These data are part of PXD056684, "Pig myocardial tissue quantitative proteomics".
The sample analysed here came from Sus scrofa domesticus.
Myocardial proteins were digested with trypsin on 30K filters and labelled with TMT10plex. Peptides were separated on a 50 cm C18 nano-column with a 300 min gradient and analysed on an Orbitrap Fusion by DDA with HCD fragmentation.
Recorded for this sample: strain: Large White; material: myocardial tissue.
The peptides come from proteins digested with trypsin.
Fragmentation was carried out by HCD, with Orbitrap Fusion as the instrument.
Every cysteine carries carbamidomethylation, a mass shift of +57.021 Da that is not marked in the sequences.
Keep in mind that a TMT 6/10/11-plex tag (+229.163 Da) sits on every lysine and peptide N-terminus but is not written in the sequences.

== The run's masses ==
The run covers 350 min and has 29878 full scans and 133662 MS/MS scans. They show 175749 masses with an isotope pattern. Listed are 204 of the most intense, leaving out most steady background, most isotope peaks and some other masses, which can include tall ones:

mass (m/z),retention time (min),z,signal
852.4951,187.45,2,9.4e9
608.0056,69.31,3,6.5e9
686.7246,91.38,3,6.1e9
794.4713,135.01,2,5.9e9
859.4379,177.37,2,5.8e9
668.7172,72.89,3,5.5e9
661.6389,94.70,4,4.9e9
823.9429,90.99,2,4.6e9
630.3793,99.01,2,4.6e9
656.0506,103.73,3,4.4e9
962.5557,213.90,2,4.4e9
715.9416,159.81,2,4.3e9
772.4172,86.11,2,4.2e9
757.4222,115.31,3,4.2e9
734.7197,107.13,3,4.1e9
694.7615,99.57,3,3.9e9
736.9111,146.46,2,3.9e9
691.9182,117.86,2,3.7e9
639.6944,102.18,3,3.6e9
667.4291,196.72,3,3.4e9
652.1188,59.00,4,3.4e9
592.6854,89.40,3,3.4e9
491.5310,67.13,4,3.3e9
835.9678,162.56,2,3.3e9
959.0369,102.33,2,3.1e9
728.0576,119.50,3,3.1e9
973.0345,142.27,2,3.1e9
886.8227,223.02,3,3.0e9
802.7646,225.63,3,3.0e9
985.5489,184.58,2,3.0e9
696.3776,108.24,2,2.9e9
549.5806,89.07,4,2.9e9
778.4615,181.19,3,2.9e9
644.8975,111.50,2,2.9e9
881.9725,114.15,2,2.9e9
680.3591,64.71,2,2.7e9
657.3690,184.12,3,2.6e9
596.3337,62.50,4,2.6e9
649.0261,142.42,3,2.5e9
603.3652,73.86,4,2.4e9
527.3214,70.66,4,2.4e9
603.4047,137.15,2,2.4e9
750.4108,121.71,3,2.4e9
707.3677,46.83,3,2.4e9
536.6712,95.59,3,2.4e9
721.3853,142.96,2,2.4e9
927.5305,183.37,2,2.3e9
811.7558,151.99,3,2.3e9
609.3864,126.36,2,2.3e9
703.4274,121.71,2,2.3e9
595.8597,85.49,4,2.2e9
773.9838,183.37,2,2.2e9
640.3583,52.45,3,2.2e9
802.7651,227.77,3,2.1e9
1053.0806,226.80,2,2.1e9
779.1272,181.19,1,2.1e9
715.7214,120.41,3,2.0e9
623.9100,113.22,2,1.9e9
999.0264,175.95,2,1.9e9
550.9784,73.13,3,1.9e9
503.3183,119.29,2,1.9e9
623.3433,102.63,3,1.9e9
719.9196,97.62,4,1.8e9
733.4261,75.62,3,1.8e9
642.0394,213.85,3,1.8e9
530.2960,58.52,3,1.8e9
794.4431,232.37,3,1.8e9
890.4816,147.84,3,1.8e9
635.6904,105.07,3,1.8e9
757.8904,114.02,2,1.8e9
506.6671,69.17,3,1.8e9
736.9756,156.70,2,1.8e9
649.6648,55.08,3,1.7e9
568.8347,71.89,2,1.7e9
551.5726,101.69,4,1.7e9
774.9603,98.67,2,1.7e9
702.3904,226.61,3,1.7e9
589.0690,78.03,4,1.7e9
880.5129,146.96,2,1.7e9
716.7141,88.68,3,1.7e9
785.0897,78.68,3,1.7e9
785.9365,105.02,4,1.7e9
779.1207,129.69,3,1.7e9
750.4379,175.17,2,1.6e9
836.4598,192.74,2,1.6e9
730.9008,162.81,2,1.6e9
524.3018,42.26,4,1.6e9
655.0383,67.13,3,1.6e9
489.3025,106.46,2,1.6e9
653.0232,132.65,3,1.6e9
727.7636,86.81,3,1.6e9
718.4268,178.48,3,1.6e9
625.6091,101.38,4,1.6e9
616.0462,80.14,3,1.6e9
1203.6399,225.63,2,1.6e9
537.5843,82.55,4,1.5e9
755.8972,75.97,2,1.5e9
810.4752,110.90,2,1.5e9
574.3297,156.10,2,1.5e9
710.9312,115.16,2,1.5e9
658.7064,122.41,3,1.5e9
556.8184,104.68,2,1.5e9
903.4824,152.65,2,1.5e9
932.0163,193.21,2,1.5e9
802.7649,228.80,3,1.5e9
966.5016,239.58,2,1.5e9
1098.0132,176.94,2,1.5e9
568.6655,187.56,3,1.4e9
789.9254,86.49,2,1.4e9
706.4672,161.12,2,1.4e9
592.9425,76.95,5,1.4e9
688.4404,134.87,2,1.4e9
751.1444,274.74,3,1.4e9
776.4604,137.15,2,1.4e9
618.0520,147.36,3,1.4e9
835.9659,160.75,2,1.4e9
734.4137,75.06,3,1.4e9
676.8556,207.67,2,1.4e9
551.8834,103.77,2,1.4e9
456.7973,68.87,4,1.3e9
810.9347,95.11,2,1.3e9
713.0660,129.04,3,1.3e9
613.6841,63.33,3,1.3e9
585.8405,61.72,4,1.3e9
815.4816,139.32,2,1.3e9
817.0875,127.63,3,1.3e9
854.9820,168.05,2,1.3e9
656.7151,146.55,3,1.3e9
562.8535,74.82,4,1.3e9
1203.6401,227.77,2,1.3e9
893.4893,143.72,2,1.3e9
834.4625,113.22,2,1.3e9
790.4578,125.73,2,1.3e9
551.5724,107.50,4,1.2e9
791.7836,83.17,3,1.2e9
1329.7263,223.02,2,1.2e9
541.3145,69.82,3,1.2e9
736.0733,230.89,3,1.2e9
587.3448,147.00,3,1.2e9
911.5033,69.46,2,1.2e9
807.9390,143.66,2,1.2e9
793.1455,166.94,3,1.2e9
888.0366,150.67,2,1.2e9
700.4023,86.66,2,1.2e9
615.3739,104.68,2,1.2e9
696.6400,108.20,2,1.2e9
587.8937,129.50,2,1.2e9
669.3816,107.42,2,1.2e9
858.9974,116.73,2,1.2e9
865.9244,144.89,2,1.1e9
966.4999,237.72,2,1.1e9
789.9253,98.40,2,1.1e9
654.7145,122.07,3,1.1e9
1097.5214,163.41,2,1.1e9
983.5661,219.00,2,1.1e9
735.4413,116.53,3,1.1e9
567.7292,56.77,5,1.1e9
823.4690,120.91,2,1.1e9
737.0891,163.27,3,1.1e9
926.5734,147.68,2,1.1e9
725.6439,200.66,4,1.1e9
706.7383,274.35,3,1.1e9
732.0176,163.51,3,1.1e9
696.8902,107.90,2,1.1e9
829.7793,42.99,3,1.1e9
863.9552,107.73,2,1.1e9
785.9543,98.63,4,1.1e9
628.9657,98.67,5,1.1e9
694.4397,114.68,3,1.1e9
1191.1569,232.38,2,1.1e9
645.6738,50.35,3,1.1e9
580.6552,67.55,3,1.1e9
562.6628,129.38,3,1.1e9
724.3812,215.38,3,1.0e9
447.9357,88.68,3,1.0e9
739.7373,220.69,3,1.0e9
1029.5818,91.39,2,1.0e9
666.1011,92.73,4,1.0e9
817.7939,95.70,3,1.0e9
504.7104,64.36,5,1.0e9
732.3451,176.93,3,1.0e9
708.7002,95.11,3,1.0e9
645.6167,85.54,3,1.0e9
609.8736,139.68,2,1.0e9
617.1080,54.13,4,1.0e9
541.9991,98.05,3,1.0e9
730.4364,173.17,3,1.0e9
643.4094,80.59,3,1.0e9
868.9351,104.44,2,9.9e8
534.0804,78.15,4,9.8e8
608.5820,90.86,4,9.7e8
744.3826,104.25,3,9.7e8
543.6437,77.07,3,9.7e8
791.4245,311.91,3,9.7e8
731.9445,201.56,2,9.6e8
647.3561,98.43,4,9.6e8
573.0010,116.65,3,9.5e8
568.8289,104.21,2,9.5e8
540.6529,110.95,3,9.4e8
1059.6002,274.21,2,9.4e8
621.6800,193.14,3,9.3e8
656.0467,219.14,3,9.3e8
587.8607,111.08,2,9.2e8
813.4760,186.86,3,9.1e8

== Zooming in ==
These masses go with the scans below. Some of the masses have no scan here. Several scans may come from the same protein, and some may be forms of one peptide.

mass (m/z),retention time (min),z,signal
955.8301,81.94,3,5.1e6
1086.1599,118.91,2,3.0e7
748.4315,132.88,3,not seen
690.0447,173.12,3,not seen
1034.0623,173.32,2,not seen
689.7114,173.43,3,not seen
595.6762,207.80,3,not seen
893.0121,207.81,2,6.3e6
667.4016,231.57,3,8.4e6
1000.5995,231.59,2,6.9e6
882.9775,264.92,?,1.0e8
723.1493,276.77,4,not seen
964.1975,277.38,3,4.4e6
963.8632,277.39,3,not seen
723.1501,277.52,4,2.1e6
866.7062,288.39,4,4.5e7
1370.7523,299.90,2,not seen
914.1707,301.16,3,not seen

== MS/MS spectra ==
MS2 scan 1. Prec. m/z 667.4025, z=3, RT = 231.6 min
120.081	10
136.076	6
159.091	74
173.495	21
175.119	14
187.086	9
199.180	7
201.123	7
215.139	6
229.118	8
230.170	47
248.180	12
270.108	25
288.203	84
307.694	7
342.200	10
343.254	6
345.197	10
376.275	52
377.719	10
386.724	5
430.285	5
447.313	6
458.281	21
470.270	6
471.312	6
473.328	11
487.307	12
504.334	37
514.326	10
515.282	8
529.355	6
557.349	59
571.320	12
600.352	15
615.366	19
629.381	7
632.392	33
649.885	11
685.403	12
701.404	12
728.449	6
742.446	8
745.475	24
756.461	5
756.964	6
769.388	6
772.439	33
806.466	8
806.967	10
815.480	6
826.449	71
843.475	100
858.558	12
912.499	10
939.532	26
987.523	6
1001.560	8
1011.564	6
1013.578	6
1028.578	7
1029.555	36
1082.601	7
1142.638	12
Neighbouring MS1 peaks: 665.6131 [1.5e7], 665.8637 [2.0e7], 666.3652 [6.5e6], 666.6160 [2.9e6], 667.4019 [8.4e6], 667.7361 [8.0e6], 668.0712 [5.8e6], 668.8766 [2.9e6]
Interpretation: LQETAAWLLLQQK
Probability: 99%
From: C4a anaphylatoxin (A0A8D1JAI8)
Peak identities: 376.275 y1+, 504.334 y2+, 632.392 y3+, 745.475 y4+, 858.558 y5+, 343.254 b1+, 471.312 b2+, 600.352 b3+, 701.404 b4+, 772.439 b5+, 843.475 b6+, 1029.555 b7+, 1142.638 b8+, 487.307 y2-NH3+, 615.366 y3-NH3+, 728.449 y4-NH3+, 826.449 b6-NH3+, 815.480 a6+, 1001.560 a7+, 159.091 imm(W), 230.170 whole tag

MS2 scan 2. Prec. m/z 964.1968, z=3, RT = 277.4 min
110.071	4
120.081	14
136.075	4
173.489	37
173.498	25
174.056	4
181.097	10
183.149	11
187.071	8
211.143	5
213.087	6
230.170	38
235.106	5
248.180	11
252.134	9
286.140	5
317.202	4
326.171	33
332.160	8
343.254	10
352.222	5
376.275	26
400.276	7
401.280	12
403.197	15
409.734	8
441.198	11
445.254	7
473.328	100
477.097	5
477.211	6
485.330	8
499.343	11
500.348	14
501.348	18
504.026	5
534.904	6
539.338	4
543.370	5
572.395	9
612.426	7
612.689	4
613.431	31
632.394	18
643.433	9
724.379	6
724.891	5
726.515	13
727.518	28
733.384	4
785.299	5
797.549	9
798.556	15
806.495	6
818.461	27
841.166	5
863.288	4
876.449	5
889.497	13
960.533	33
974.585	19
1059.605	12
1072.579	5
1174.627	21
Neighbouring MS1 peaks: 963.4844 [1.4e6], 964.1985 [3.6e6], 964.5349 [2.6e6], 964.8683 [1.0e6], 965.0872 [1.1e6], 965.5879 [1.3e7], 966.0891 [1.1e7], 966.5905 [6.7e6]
Interpretation: IAAFADAAVDPIDFPTAPAYAVPK with an M+1 precursor
Probability: 99%
From: a variant or close relative of Acetyl-CoA acetyltransferase, mitochondrial (ACAT1, A0A4X1UUQ1)
Peak identities: 376.275 y1+, 473.328 y2+, 572.395 y3+, 643.433 y4+, 806.495 y5+, 974.585 y7+, 343.254 b1+, 485.330 b3+, 632.394 b4+, 818.461 b6+, 889.497 b7+, 960.533 b8+, 1059.605 b9+, 1174.627 b10+, 286.140 internal-AVD, 326.171 internal-DPI, 332.160 internal-PAY, 403.197 internal-APAY, 441.198 internal-DPID, 120.081 imm(F), 136.075 imm(Y), 230.170 whole tag

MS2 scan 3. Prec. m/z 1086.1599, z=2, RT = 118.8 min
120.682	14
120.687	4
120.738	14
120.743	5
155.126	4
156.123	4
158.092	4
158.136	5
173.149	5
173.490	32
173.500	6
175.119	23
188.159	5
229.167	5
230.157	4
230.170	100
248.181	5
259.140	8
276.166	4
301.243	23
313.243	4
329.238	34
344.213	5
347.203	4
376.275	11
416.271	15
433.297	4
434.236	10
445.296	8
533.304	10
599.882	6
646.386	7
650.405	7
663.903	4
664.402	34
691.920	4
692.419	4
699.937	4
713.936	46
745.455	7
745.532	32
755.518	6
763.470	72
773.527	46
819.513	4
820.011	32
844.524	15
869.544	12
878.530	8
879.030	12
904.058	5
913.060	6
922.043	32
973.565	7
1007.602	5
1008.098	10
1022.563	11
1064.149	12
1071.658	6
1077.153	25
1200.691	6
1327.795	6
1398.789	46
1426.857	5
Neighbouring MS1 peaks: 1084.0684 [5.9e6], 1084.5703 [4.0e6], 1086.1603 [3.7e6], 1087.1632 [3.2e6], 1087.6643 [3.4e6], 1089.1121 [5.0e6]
Interpretation: VSKPTLNEVVIVSATR
Probability: 99%
From: Acetyl-CoA acetyltransferase, mitochondrial (ACAT1, A0A4X1UUQ1)
Peak identities: 175.119 y1+, 276.166 y2+, 347.203 y3+, 434.236 y4+, 533.304 y5+, 646.386 y6+, 745.455 y7+, 844.524 y8+, 973.565 y9+, 1200.691 y11+, 1398.789 y13+, 878.530 y14++, 922.043 y15++, 329.238 b1+, 416.271 b2+, 773.527 b3+, 1327.795 b8+, 664.402 b8++, 1426.857 b9+, 713.936 b9++, 763.470 b10++, 820.011 b11++, 869.544 b12++, 913.060 b13++, 158.092 y1-NH3+, 259.140 y2-NH3+, 755.518 b3-H2O+, 904.058 b13-H2O++, 301.243 a1+, 745.532 a3+, 1077.153 p-H2O++, 445.296 internal-SK, 230.170 whole tag, 879.030 y14++ isotope

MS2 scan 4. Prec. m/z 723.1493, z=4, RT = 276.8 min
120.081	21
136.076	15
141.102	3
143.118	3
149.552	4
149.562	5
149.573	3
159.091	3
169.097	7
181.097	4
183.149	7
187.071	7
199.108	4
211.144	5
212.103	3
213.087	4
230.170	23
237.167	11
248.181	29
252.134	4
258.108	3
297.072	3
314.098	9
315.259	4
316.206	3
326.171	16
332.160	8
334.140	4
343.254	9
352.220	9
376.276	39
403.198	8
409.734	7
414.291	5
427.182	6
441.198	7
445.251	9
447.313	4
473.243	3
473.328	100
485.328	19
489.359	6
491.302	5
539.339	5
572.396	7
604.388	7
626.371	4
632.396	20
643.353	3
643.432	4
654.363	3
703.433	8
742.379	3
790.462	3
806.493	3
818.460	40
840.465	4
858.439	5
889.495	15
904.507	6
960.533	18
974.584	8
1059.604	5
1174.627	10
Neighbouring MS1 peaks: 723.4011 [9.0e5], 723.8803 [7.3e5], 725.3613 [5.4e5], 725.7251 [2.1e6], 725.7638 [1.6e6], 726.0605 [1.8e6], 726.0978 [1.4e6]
Interpretation: IAAFADAAVDPIDFPTAPAYAVPK
Probability: 99%
From: a variant or close relative of Acetyl-CoA acetyltransferase, mitochondrial (ACAT1, A0A4X1UUQ1)
Peak identities: 376.276 y1+, 473.328 y2+, 237.167 y2++, 572.396 y3+, 643.432 y4+, 806.493 y5+, 974.584 y7+, 343.254 b1+, 414.291 b2+, 485.328 b3+, 632.396 b4+, 703.433 b5+, 818.460 b6+, 889.495 b7+, 960.533 b8+, 1059.604 b9+, 1174.627 b10+, 315.259 a1+, 790.462 a6+, 141.102 internal-AP-CO, 169.097 internal-AP, 181.097 internal-PT-H2O, 183.149 internal-PI-CO, 187.071 internal-AD, 199.108 internal-PT, 211.144 internal-PI, 213.087 internal-DP, 258.108 internal-ADA, 326.171 internal-DPI, 332.160 internal-PAY, 334.140 internal-FAD, 403.198 internal-APAY, 441.198 internal-DPID, 473.243 internal-PIDF, 120.081 imm(F), 136.076 imm(Y), 230.170 whole tag

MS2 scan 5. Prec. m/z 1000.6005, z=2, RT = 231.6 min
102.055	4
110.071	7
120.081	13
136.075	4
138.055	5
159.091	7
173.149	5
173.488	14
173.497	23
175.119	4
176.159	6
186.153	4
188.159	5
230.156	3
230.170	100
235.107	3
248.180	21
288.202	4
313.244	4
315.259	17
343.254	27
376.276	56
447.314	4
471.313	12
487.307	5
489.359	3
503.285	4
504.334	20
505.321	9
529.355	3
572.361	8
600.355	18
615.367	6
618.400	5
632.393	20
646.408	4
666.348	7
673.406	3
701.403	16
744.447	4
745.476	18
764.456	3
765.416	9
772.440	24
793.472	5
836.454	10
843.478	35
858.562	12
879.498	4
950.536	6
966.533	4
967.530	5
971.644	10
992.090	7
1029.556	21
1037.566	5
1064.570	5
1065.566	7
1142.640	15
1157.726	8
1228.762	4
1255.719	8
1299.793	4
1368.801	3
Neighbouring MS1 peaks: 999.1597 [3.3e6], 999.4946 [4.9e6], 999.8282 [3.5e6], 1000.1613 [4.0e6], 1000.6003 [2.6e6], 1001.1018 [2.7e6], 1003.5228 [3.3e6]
The same neutral mass as scan 1, in a different charge state and at about the same time. The peaks in common include that scan's b6+, b7+, b8+, y1+, y2+, y3+, y4+ and y5+.
Interpretation: LQETAAWLLLQQK
Probability: 99%
From: C4a anaphylatoxin (A0A8D1JAI8)
Peak identities: 376.276 y1+, 504.334 y2+, 632.393 y3+, 745.476 y4+, 858.562 y5+, 971.644 y6+, 1157.726 y7+, 1228.762 y8+, 1299.793 y9+, 343.254 b1+, 471.313 b2+, 600.355 b3+, 701.403 b4+, 772.440 b5+, 843.478 b6+, 1029.556 b7+, 1142.640 b8+, 1255.719 b9+, 1368.801 b10+, 487.307 y2-NH3+, 615.367 y3-NH3+, 315.259 a1+, 572.361 a3+, 673.406 a4+, 744.447 a5+, 992.090 p-NH3++, 102.055 imm(E), 159.091 imm(W), 230.170 whole tag

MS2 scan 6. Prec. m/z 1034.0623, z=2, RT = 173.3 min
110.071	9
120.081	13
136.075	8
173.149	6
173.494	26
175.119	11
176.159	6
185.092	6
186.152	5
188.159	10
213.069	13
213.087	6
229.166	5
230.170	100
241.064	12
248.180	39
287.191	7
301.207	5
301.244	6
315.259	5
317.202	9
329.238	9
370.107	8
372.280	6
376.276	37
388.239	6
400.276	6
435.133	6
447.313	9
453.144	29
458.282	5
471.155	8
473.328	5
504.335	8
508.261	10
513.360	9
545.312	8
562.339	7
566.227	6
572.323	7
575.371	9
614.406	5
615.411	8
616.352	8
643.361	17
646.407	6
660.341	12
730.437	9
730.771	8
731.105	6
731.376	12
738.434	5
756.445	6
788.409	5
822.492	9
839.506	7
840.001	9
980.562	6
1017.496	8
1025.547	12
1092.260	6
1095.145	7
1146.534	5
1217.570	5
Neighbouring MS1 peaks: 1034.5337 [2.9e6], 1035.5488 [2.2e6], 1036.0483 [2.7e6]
Interpretation: VENAISTANDFLGEK with an M+1 precursor
Probability: 99%
From: C4a anaphylatoxin (A0A8D1JAI8)
Peak identities: 376.276 y1+, 562.339 y3+, 822.492 y5+, 329.238 b1+, 458.282 b2+, 572.323 b3+, 643.361 b4+, 756.445 b5+, 545.312 y3-NH3+, 738.434 b5-H2O+, 301.244 a1+, 120.081 imm(F), 230.170 whole tag

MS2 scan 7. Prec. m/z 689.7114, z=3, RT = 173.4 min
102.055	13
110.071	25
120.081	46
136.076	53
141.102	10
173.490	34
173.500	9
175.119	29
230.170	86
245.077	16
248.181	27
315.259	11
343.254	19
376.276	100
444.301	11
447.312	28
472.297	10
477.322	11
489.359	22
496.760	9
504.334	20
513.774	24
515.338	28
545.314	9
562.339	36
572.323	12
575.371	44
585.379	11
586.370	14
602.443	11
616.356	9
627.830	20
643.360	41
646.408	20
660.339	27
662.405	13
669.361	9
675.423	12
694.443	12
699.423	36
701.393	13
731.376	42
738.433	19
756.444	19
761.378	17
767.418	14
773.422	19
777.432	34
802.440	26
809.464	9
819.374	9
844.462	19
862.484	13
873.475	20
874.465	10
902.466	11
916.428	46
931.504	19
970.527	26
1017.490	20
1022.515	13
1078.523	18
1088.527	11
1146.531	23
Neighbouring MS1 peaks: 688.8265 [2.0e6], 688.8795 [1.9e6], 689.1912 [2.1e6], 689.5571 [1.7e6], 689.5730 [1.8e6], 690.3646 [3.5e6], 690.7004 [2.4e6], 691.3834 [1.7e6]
Interpretation: VENAISTANDFLGEK with an M+1 precursor
Probability: 85%
From: C4a anaphylatoxin (A0A8D1JAI8)
Peak identities: 376.276 y1+, 562.339 y3+, 675.423 y4+, 572.323 b3+, 643.360 b4+, 756.444 b5+, 545.314 y3-NH3+, 738.433 b5-H2O+, 102.055 imm(E), 120.081 imm(F), 230.170 whole tag

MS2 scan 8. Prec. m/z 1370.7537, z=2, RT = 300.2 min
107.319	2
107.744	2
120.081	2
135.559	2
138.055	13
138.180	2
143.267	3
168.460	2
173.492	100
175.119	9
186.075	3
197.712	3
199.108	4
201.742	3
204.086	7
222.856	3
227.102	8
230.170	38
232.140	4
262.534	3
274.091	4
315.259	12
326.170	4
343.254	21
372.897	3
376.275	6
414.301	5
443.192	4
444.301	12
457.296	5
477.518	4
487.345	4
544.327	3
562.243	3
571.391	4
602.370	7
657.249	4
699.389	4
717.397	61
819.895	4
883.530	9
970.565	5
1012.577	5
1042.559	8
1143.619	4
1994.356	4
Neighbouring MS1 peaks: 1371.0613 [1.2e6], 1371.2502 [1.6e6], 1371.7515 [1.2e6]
Interpretation: LTASDPLDTLGSEGALSPGGLASLLR
Probability: 90%
From: C4a anaphylatoxin (A0A8D1JAI8)
Peak identities: 175.119 y1+, 883.530 y9+, 970.565 y10+, 343.254 b1+, 444.301 b2+, 602.370 b4+, 717.397 b5+, 1042.559 b8+, 699.389 b5-H2O+, 315.259 a1+, 487.345 a3+, 326.170 internal-DPL, 230.170 whole tag

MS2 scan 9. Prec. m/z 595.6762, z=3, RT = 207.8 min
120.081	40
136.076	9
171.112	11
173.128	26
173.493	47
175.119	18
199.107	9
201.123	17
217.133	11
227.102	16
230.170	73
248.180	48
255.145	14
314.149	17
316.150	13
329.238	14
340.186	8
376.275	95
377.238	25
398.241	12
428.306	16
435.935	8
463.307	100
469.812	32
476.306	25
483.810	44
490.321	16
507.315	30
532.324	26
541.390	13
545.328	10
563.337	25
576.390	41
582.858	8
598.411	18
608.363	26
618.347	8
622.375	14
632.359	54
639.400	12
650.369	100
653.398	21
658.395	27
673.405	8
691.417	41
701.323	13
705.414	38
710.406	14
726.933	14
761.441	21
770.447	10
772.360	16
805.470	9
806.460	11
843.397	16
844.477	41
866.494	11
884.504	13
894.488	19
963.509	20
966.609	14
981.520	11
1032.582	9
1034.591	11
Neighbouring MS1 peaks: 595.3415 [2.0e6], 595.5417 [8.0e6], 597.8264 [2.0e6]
Interpretation: FVSSPFSLDLSK
Probability: 99%
From: C4a anaphylatoxin (A0A8D1JAI8)
Peak identities: 376.275 y1+, 463.307 y2+, 576.390 y3+, 691.417 y4+, 377.238 b1+, 476.306 b2+, 563.337 b3+, 650.369 b4+, 894.488 b6+, 981.520 b7+, 673.405 y4-H2O+, 545.328 b3-H2O+, 632.359 b4-H2O+, 963.509 b7-H2O+, 622.375 a4+, 866.494 a6+, 316.150 internal-SLD, 120.081 imm(F), 230.170 whole tag

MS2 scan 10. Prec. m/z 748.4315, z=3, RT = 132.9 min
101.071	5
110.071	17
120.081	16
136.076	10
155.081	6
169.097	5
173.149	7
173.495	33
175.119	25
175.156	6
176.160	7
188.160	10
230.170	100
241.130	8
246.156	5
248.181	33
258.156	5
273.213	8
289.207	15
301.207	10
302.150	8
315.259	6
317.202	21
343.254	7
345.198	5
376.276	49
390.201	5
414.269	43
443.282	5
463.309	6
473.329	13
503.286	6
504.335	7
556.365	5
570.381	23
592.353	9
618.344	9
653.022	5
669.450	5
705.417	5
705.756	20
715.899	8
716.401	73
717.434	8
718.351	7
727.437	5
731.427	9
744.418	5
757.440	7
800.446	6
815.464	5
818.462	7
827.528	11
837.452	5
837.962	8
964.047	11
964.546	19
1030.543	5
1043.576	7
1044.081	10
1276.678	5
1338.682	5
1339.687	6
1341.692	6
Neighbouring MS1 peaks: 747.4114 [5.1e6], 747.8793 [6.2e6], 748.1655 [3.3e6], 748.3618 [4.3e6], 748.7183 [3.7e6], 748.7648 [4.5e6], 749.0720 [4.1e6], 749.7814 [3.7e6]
Interpretation: SPGFLSIEQLDTRPPK
Probability: 99%
From: C4a anaphylatoxin (A0A8D1JAI8)
Peak identities: 376.276 y1+, 473.329 y2+, 570.381 y3+, 827.528 y5+, 414.269 y5++, 592.353 y8++, 964.047 y15++, 317.202 b1+, 618.344 b4+, 731.427 b5+, 818.462 b6+, 837.452 b13++, 800.446 b6-H2O+, 289.207 a1+, 443.282 a3+, 302.150 internal-PGF, 101.071 imm(Q), 120.081 imm(F), 230.170 whole tag, 964.546 y15++ isotope

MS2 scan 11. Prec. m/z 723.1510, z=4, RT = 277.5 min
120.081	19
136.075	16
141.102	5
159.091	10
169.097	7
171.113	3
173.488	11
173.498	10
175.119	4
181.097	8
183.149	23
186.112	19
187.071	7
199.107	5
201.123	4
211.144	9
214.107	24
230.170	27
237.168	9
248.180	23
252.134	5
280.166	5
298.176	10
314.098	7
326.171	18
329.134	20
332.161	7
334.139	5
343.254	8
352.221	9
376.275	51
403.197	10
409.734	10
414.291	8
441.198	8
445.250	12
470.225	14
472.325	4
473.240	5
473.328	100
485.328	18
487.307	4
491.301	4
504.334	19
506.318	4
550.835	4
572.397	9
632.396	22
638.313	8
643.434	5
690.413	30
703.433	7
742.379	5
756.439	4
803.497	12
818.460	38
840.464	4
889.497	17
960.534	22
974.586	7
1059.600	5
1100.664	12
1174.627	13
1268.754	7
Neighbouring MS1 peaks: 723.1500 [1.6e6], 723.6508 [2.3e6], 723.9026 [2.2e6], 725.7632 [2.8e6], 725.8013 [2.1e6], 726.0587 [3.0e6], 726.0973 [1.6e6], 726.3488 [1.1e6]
The same precursor as scan 4. Recurring here: that scan's b9+, b10+, y1+, y2+, y2++, y3+, y4+ and y7+.
Interpretation: IAAFADAAVDPIDFPTAPAYAVPK
Probability: 99%
From: a variant or close relative of Acetyl-CoA acetyltransferase, mitochondrial (ACAT1, A0A4X1UUQ1)
Peak identities: 376.275 y1+, 473.328 y2+, 237.168 y2++, 572.397 y3+, 643.434 y4+, 974.586 y7+, 343.254 b1+, 414.291 b2+, 485.328 b3+, 632.396 b4+, 703.433 b5+, 818.460 b6+, 889.497 b7+, 960.534 b8+, 1059.600 b9+, 1174.627 b10+, 141.102 internal-AP-CO, 169.097 internal-AP, 171.113 internal-AV, 181.097 internal-PT-H2O, 183.149 internal-PI-CO, 187.071 internal-AD, 199.107 internal-PT, 211.144 internal-PI, 326.171 internal-DPI, 332.161 internal-PAY, 334.139 internal-FAD, 403.197 internal-APAY, 441.198 internal-DPID, 473.240 internal-PIDF, 120.081 imm(F), 136.075 imm(Y), 230.170 whole tag

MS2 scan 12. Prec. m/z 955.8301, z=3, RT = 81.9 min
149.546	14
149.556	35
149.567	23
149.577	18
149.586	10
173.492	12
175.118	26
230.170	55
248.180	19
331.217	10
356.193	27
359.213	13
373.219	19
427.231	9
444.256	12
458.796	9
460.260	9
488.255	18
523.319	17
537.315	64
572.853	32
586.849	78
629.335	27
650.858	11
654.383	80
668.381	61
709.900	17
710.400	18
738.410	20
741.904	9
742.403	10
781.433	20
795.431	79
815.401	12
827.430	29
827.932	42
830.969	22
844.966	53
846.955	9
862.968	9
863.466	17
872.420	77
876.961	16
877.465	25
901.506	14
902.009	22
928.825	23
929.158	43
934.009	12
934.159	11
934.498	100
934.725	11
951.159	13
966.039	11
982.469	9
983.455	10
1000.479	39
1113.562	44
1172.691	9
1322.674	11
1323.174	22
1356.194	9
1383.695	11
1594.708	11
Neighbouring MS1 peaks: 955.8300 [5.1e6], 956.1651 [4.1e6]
Interpretation: EEVKEVYM[Oxidation]GNVLQGGEGQAPTR
Probability: 99%
From: Acetyl-CoA acetyltransferase, mitochondrial (ACAT1, A0A4X1UUQ1)
Peak identities: 175.118 y1+, 373.219 y3+, 444.256 y4+, 629.335 y6+, 815.401 y8+, 872.420 y9+, 1000.479 y10+, 1113.562 y11+, 1383.695 y14+, 359.213 b1+, 488.255 b2+, 537.315 b5++, 1172.691 b6+, 586.849 b6++, 668.381 b7++, 741.904 b8++, 827.430 b10++, 876.961 b11++, 356.193 y3-NH3+, 427.231 y4-NH3+, 982.469 y10-H2O+, 983.455 y10-NH3+, 331.217 a1+, 460.260 a2+, 934.498 p-CH4SO+++, 230.170 whole tag, 742.403 b8++ isotope, 827.932 b10++ isotope, 877.465 b11++ isotope

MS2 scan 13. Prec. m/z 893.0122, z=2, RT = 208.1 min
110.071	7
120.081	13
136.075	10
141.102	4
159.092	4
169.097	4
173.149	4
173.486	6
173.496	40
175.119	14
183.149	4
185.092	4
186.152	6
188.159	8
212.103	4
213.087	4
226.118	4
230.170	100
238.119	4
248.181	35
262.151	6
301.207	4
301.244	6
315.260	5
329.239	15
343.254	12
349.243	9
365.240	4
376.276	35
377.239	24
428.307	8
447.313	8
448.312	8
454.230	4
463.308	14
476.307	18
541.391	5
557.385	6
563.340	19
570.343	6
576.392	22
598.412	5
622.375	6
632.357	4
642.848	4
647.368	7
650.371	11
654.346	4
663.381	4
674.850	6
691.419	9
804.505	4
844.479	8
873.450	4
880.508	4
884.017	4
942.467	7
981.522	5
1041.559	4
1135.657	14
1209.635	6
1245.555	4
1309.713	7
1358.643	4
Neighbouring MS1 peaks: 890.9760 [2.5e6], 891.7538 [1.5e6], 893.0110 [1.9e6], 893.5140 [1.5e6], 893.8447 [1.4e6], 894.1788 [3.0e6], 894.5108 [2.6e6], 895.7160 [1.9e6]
Same neutral mass as scan 9, at another charge and at about the same time. Recurring here: that scan's b2+, b3+, b4+, b7+, y1+, y2+, y3+ and y4+.
Interpretation: FVSSPFSLDLSK
Probability: 99%
From: C4a anaphylatoxin (A0A8D1JAI8)
Peak identities: 376.276 y1+, 463.308 y2+, 576.392 y3+, 691.419 y4+, 804.505 y5+, 1135.657 y8+, 1309.713 y10+, 377.239 b1+, 476.307 b2+, 563.340 b3+, 650.371 b4+, 981.522 b7+, 1209.635 b9+, 632.357 b4-H2O+, 349.243 a1+, 448.312 a2+, 622.375 a4+, 884.017 p-H2O++, 120.081 imm(F), 230.170 whole tag

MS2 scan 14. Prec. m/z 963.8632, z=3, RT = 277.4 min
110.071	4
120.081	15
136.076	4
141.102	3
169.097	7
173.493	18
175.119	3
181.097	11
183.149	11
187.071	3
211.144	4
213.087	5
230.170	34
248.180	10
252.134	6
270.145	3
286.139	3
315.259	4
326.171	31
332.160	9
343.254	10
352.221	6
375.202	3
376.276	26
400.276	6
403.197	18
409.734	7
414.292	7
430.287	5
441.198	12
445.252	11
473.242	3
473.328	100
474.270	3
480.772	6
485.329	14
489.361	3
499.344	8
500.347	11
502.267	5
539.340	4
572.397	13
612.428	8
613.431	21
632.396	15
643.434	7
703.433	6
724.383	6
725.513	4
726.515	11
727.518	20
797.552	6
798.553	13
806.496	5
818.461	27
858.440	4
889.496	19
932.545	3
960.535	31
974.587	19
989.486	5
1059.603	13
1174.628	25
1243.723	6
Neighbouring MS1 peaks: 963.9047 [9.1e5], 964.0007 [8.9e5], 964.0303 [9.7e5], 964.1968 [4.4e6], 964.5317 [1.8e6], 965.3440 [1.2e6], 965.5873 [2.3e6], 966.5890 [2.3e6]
Same neutral mass as scan 4, at another charge. Shared peaks include that scan's b9+, b10+, y1+, y2+, y3+, y4+, y5+ and y7+.
Interpretation: IAAFADAAVDPIDFPTAPAYAVPK
Probability: 99%
From: a variant or close relative of Acetyl-CoA acetyltransferase, mitochondrial (ACAT1, A0A4X1UUQ1)
Peak identities: 376.276 y1+, 473.328 y2+, 572.397 y3+, 643.434 y4+, 806.496 y5+, 974.587 y7+, 1243.723 y10+, 343.254 b1+, 414.292 b2+, 485.329 b3+, 632.396 b4+, 703.433 b5+, 818.461 b6+, 889.496 b7+, 960.535 b8+, 1059.603 b9+, 1174.628 b10+, 315.259 a1+, 932.545 a8+, 141.102 internal-AP-CO, 169.097 internal-AP, 183.149 internal-PI-CO, 187.071 internal-AD, 211.144 internal-PI, 213.087 internal-DP, 252.134 internal-PTA-H2O, 270.145 internal-PTA, 286.139 internal-AVD, 326.171 internal-DPI, 332.160 internal-PAY, 403.197 internal-APAY, 441.198 internal-DPID, 473.242 internal-PIDF, 502.267 internal-PAYAV, 120.081 imm(F), 136.076 imm(Y), 230.170 whole tag

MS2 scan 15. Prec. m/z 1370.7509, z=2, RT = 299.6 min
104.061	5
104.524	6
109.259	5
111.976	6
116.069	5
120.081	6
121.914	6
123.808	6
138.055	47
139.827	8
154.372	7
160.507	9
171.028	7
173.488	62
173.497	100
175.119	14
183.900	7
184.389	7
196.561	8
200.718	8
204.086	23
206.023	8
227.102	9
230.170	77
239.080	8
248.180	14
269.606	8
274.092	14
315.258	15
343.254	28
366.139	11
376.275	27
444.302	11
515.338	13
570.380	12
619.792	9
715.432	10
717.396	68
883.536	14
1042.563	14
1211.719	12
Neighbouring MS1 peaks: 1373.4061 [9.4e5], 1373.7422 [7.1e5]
Same precursor as scan 8. Shared peaks include that scan's b1+, b2+, b5+, b8+, y1+ and y9+.
Interpretation: LTASDPLDTLGSEGALSPGGLASLLR
Probability: 90%
From: C4a anaphylatoxin (A0A8D1JAI8)
Peak identities: 175.119 y1+, 883.536 y9+, 1211.719 y13+, 343.254 b1+, 444.302 b2+, 515.338 b3+, 717.396 b5+, 1042.563 b8+, 315.258 a1+, 230.170 whole tag

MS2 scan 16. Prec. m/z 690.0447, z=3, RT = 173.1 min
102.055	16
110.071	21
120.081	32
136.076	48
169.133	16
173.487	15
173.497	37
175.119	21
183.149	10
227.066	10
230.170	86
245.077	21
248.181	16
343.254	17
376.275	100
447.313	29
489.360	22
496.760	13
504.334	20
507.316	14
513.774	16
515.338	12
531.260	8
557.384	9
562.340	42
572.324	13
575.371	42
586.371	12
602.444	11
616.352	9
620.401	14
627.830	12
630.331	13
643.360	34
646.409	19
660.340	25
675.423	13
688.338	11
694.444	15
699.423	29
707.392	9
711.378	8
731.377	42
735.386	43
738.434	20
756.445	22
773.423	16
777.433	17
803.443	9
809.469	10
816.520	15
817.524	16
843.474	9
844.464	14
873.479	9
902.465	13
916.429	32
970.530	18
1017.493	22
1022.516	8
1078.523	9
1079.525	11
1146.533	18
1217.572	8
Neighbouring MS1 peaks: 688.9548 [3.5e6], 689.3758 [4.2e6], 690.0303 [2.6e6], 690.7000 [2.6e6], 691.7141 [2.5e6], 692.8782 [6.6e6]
Interpretation: VENAISTANDFLGEK with an M+2 precursor
Probability: 98%
From: C4a anaphylatoxin (A0A8D1JAI8)
Peak identities: 376.275 y1+, 562.340 y3+, 675.423 y4+, 572.324 b3+, 643.360 b4+, 756.445 b5+, 843.474 b6+, 738.434 b5-H2O+, 102.055 imm(E), 120.081 imm(F), 230.170 whole tag

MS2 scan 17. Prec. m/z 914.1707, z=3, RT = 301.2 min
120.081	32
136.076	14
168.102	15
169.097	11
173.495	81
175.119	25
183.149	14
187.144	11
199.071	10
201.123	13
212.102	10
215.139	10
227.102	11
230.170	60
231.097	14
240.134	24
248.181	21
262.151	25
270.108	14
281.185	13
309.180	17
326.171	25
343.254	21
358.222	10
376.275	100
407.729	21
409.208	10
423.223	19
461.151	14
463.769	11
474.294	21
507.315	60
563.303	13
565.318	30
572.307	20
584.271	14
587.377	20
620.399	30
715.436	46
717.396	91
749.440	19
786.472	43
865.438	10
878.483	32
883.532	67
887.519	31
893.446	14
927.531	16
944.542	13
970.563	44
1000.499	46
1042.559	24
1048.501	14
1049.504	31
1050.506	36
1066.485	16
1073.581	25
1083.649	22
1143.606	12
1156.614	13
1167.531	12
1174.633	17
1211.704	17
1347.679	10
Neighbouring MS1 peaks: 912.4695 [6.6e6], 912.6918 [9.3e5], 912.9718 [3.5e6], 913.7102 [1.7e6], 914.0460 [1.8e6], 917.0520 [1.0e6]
Same neutral mass as scan 8, in a different charge state. Recurring here: that scan's b1+, b5+, b8+, y1+, y9+ and y10+.
Interpretation: LTASDPLDTLGSEGALSPGGLASLLR
Probability: 90%
From: C4a anaphylatoxin (A0A8D1JAI8)
Peak identities: 175.119 y1+, 883.532 y9+, 970.563 y10+, 1083.649 y11+, 1211.704 y13+, 343.254 b1+, 717.396 b5+, 927.531 b7+, 1042.559 b8+, 1143.606 b9+, 212.102 internal-PGG, 326.171 internal-DPL, 230.170 whole tag

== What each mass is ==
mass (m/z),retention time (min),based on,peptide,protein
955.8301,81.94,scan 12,EEVKEVYM[Oxidation]GNVLQGGEGQAPTR,ACAT1
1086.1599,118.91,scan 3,VSKPTLNEVVIVSATR,ACAT1
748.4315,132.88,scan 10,SPGFLSIEQLDTRPPK,C4a anaphylatoxin (A0A8D1JAI8)
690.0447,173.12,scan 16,VENAISTANDFLGEK with an M+2 precursor,C4a anaphylatoxin (A0A8D1JAI8)
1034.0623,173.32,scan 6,VENAISTANDFLGEK with an M+1 precursor,C4a anaphylatoxin (A0A8D1JAI8)
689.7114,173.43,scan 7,VENAISTANDFLGEK with an M+1 precursor,C4a anaphylatoxin (A0A8D1JAI8)
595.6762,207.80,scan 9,FVSSPFSLDLSK,C4a anaphylatoxin (A0A8D1JAI8)
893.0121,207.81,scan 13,FVSSPFSLDLSK,C4a anaphylatoxin (A0A8D1JAI8)
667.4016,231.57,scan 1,LQETAAWLLLQQK,C4a anaphylatoxin (A0A8D1JAI8)
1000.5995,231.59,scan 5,LQETAAWLLLQQK,C4a anaphylatoxin (A0A8D1JAI8)
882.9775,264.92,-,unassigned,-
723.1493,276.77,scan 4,IAAFADAAVDPIDFPTAPAYAVPK,a variant or close relative of ACAT1
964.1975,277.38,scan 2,IAAFADAAVDPIDFPTAPAYAVPK with an M+1 precursor,a variant or close relative of ACAT1
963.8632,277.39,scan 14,IAAFADAAVDPIDFPTAPAYAVPK,a variant or close relative of ACAT1
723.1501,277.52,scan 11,IAAFADAAVDPIDFPTAPAYAVPK,a variant or close relative of ACAT1
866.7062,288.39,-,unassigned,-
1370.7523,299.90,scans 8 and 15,LTASDPLDTLGSEGALSPGGLASLLR,C4a anaphylatoxin (A0A8D1JAI8)
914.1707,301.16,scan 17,LTASDPLDTLGSEGALSPGGLASLLR,C4a anaphylatoxin (A0A8D1JAI8)

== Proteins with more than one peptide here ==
- Scans 1, 5, 6, 7, 8, 9, 10, 13, 15, 16 and 17: 5 peptides of C4a anaphylatoxin (A0A8D1JAI8). These scans cover residues 362-373, 468-483, 978-1003, 1098-1110 and 1165-1179 of its 1791 residues.
- Scans 2, 3, 4, 11, 12 and 14: 3 peptides of Acetyl-CoA acetyltransferase, mitochondrial (ACAT1, A0A4X1UUQ1) or of its close relatives.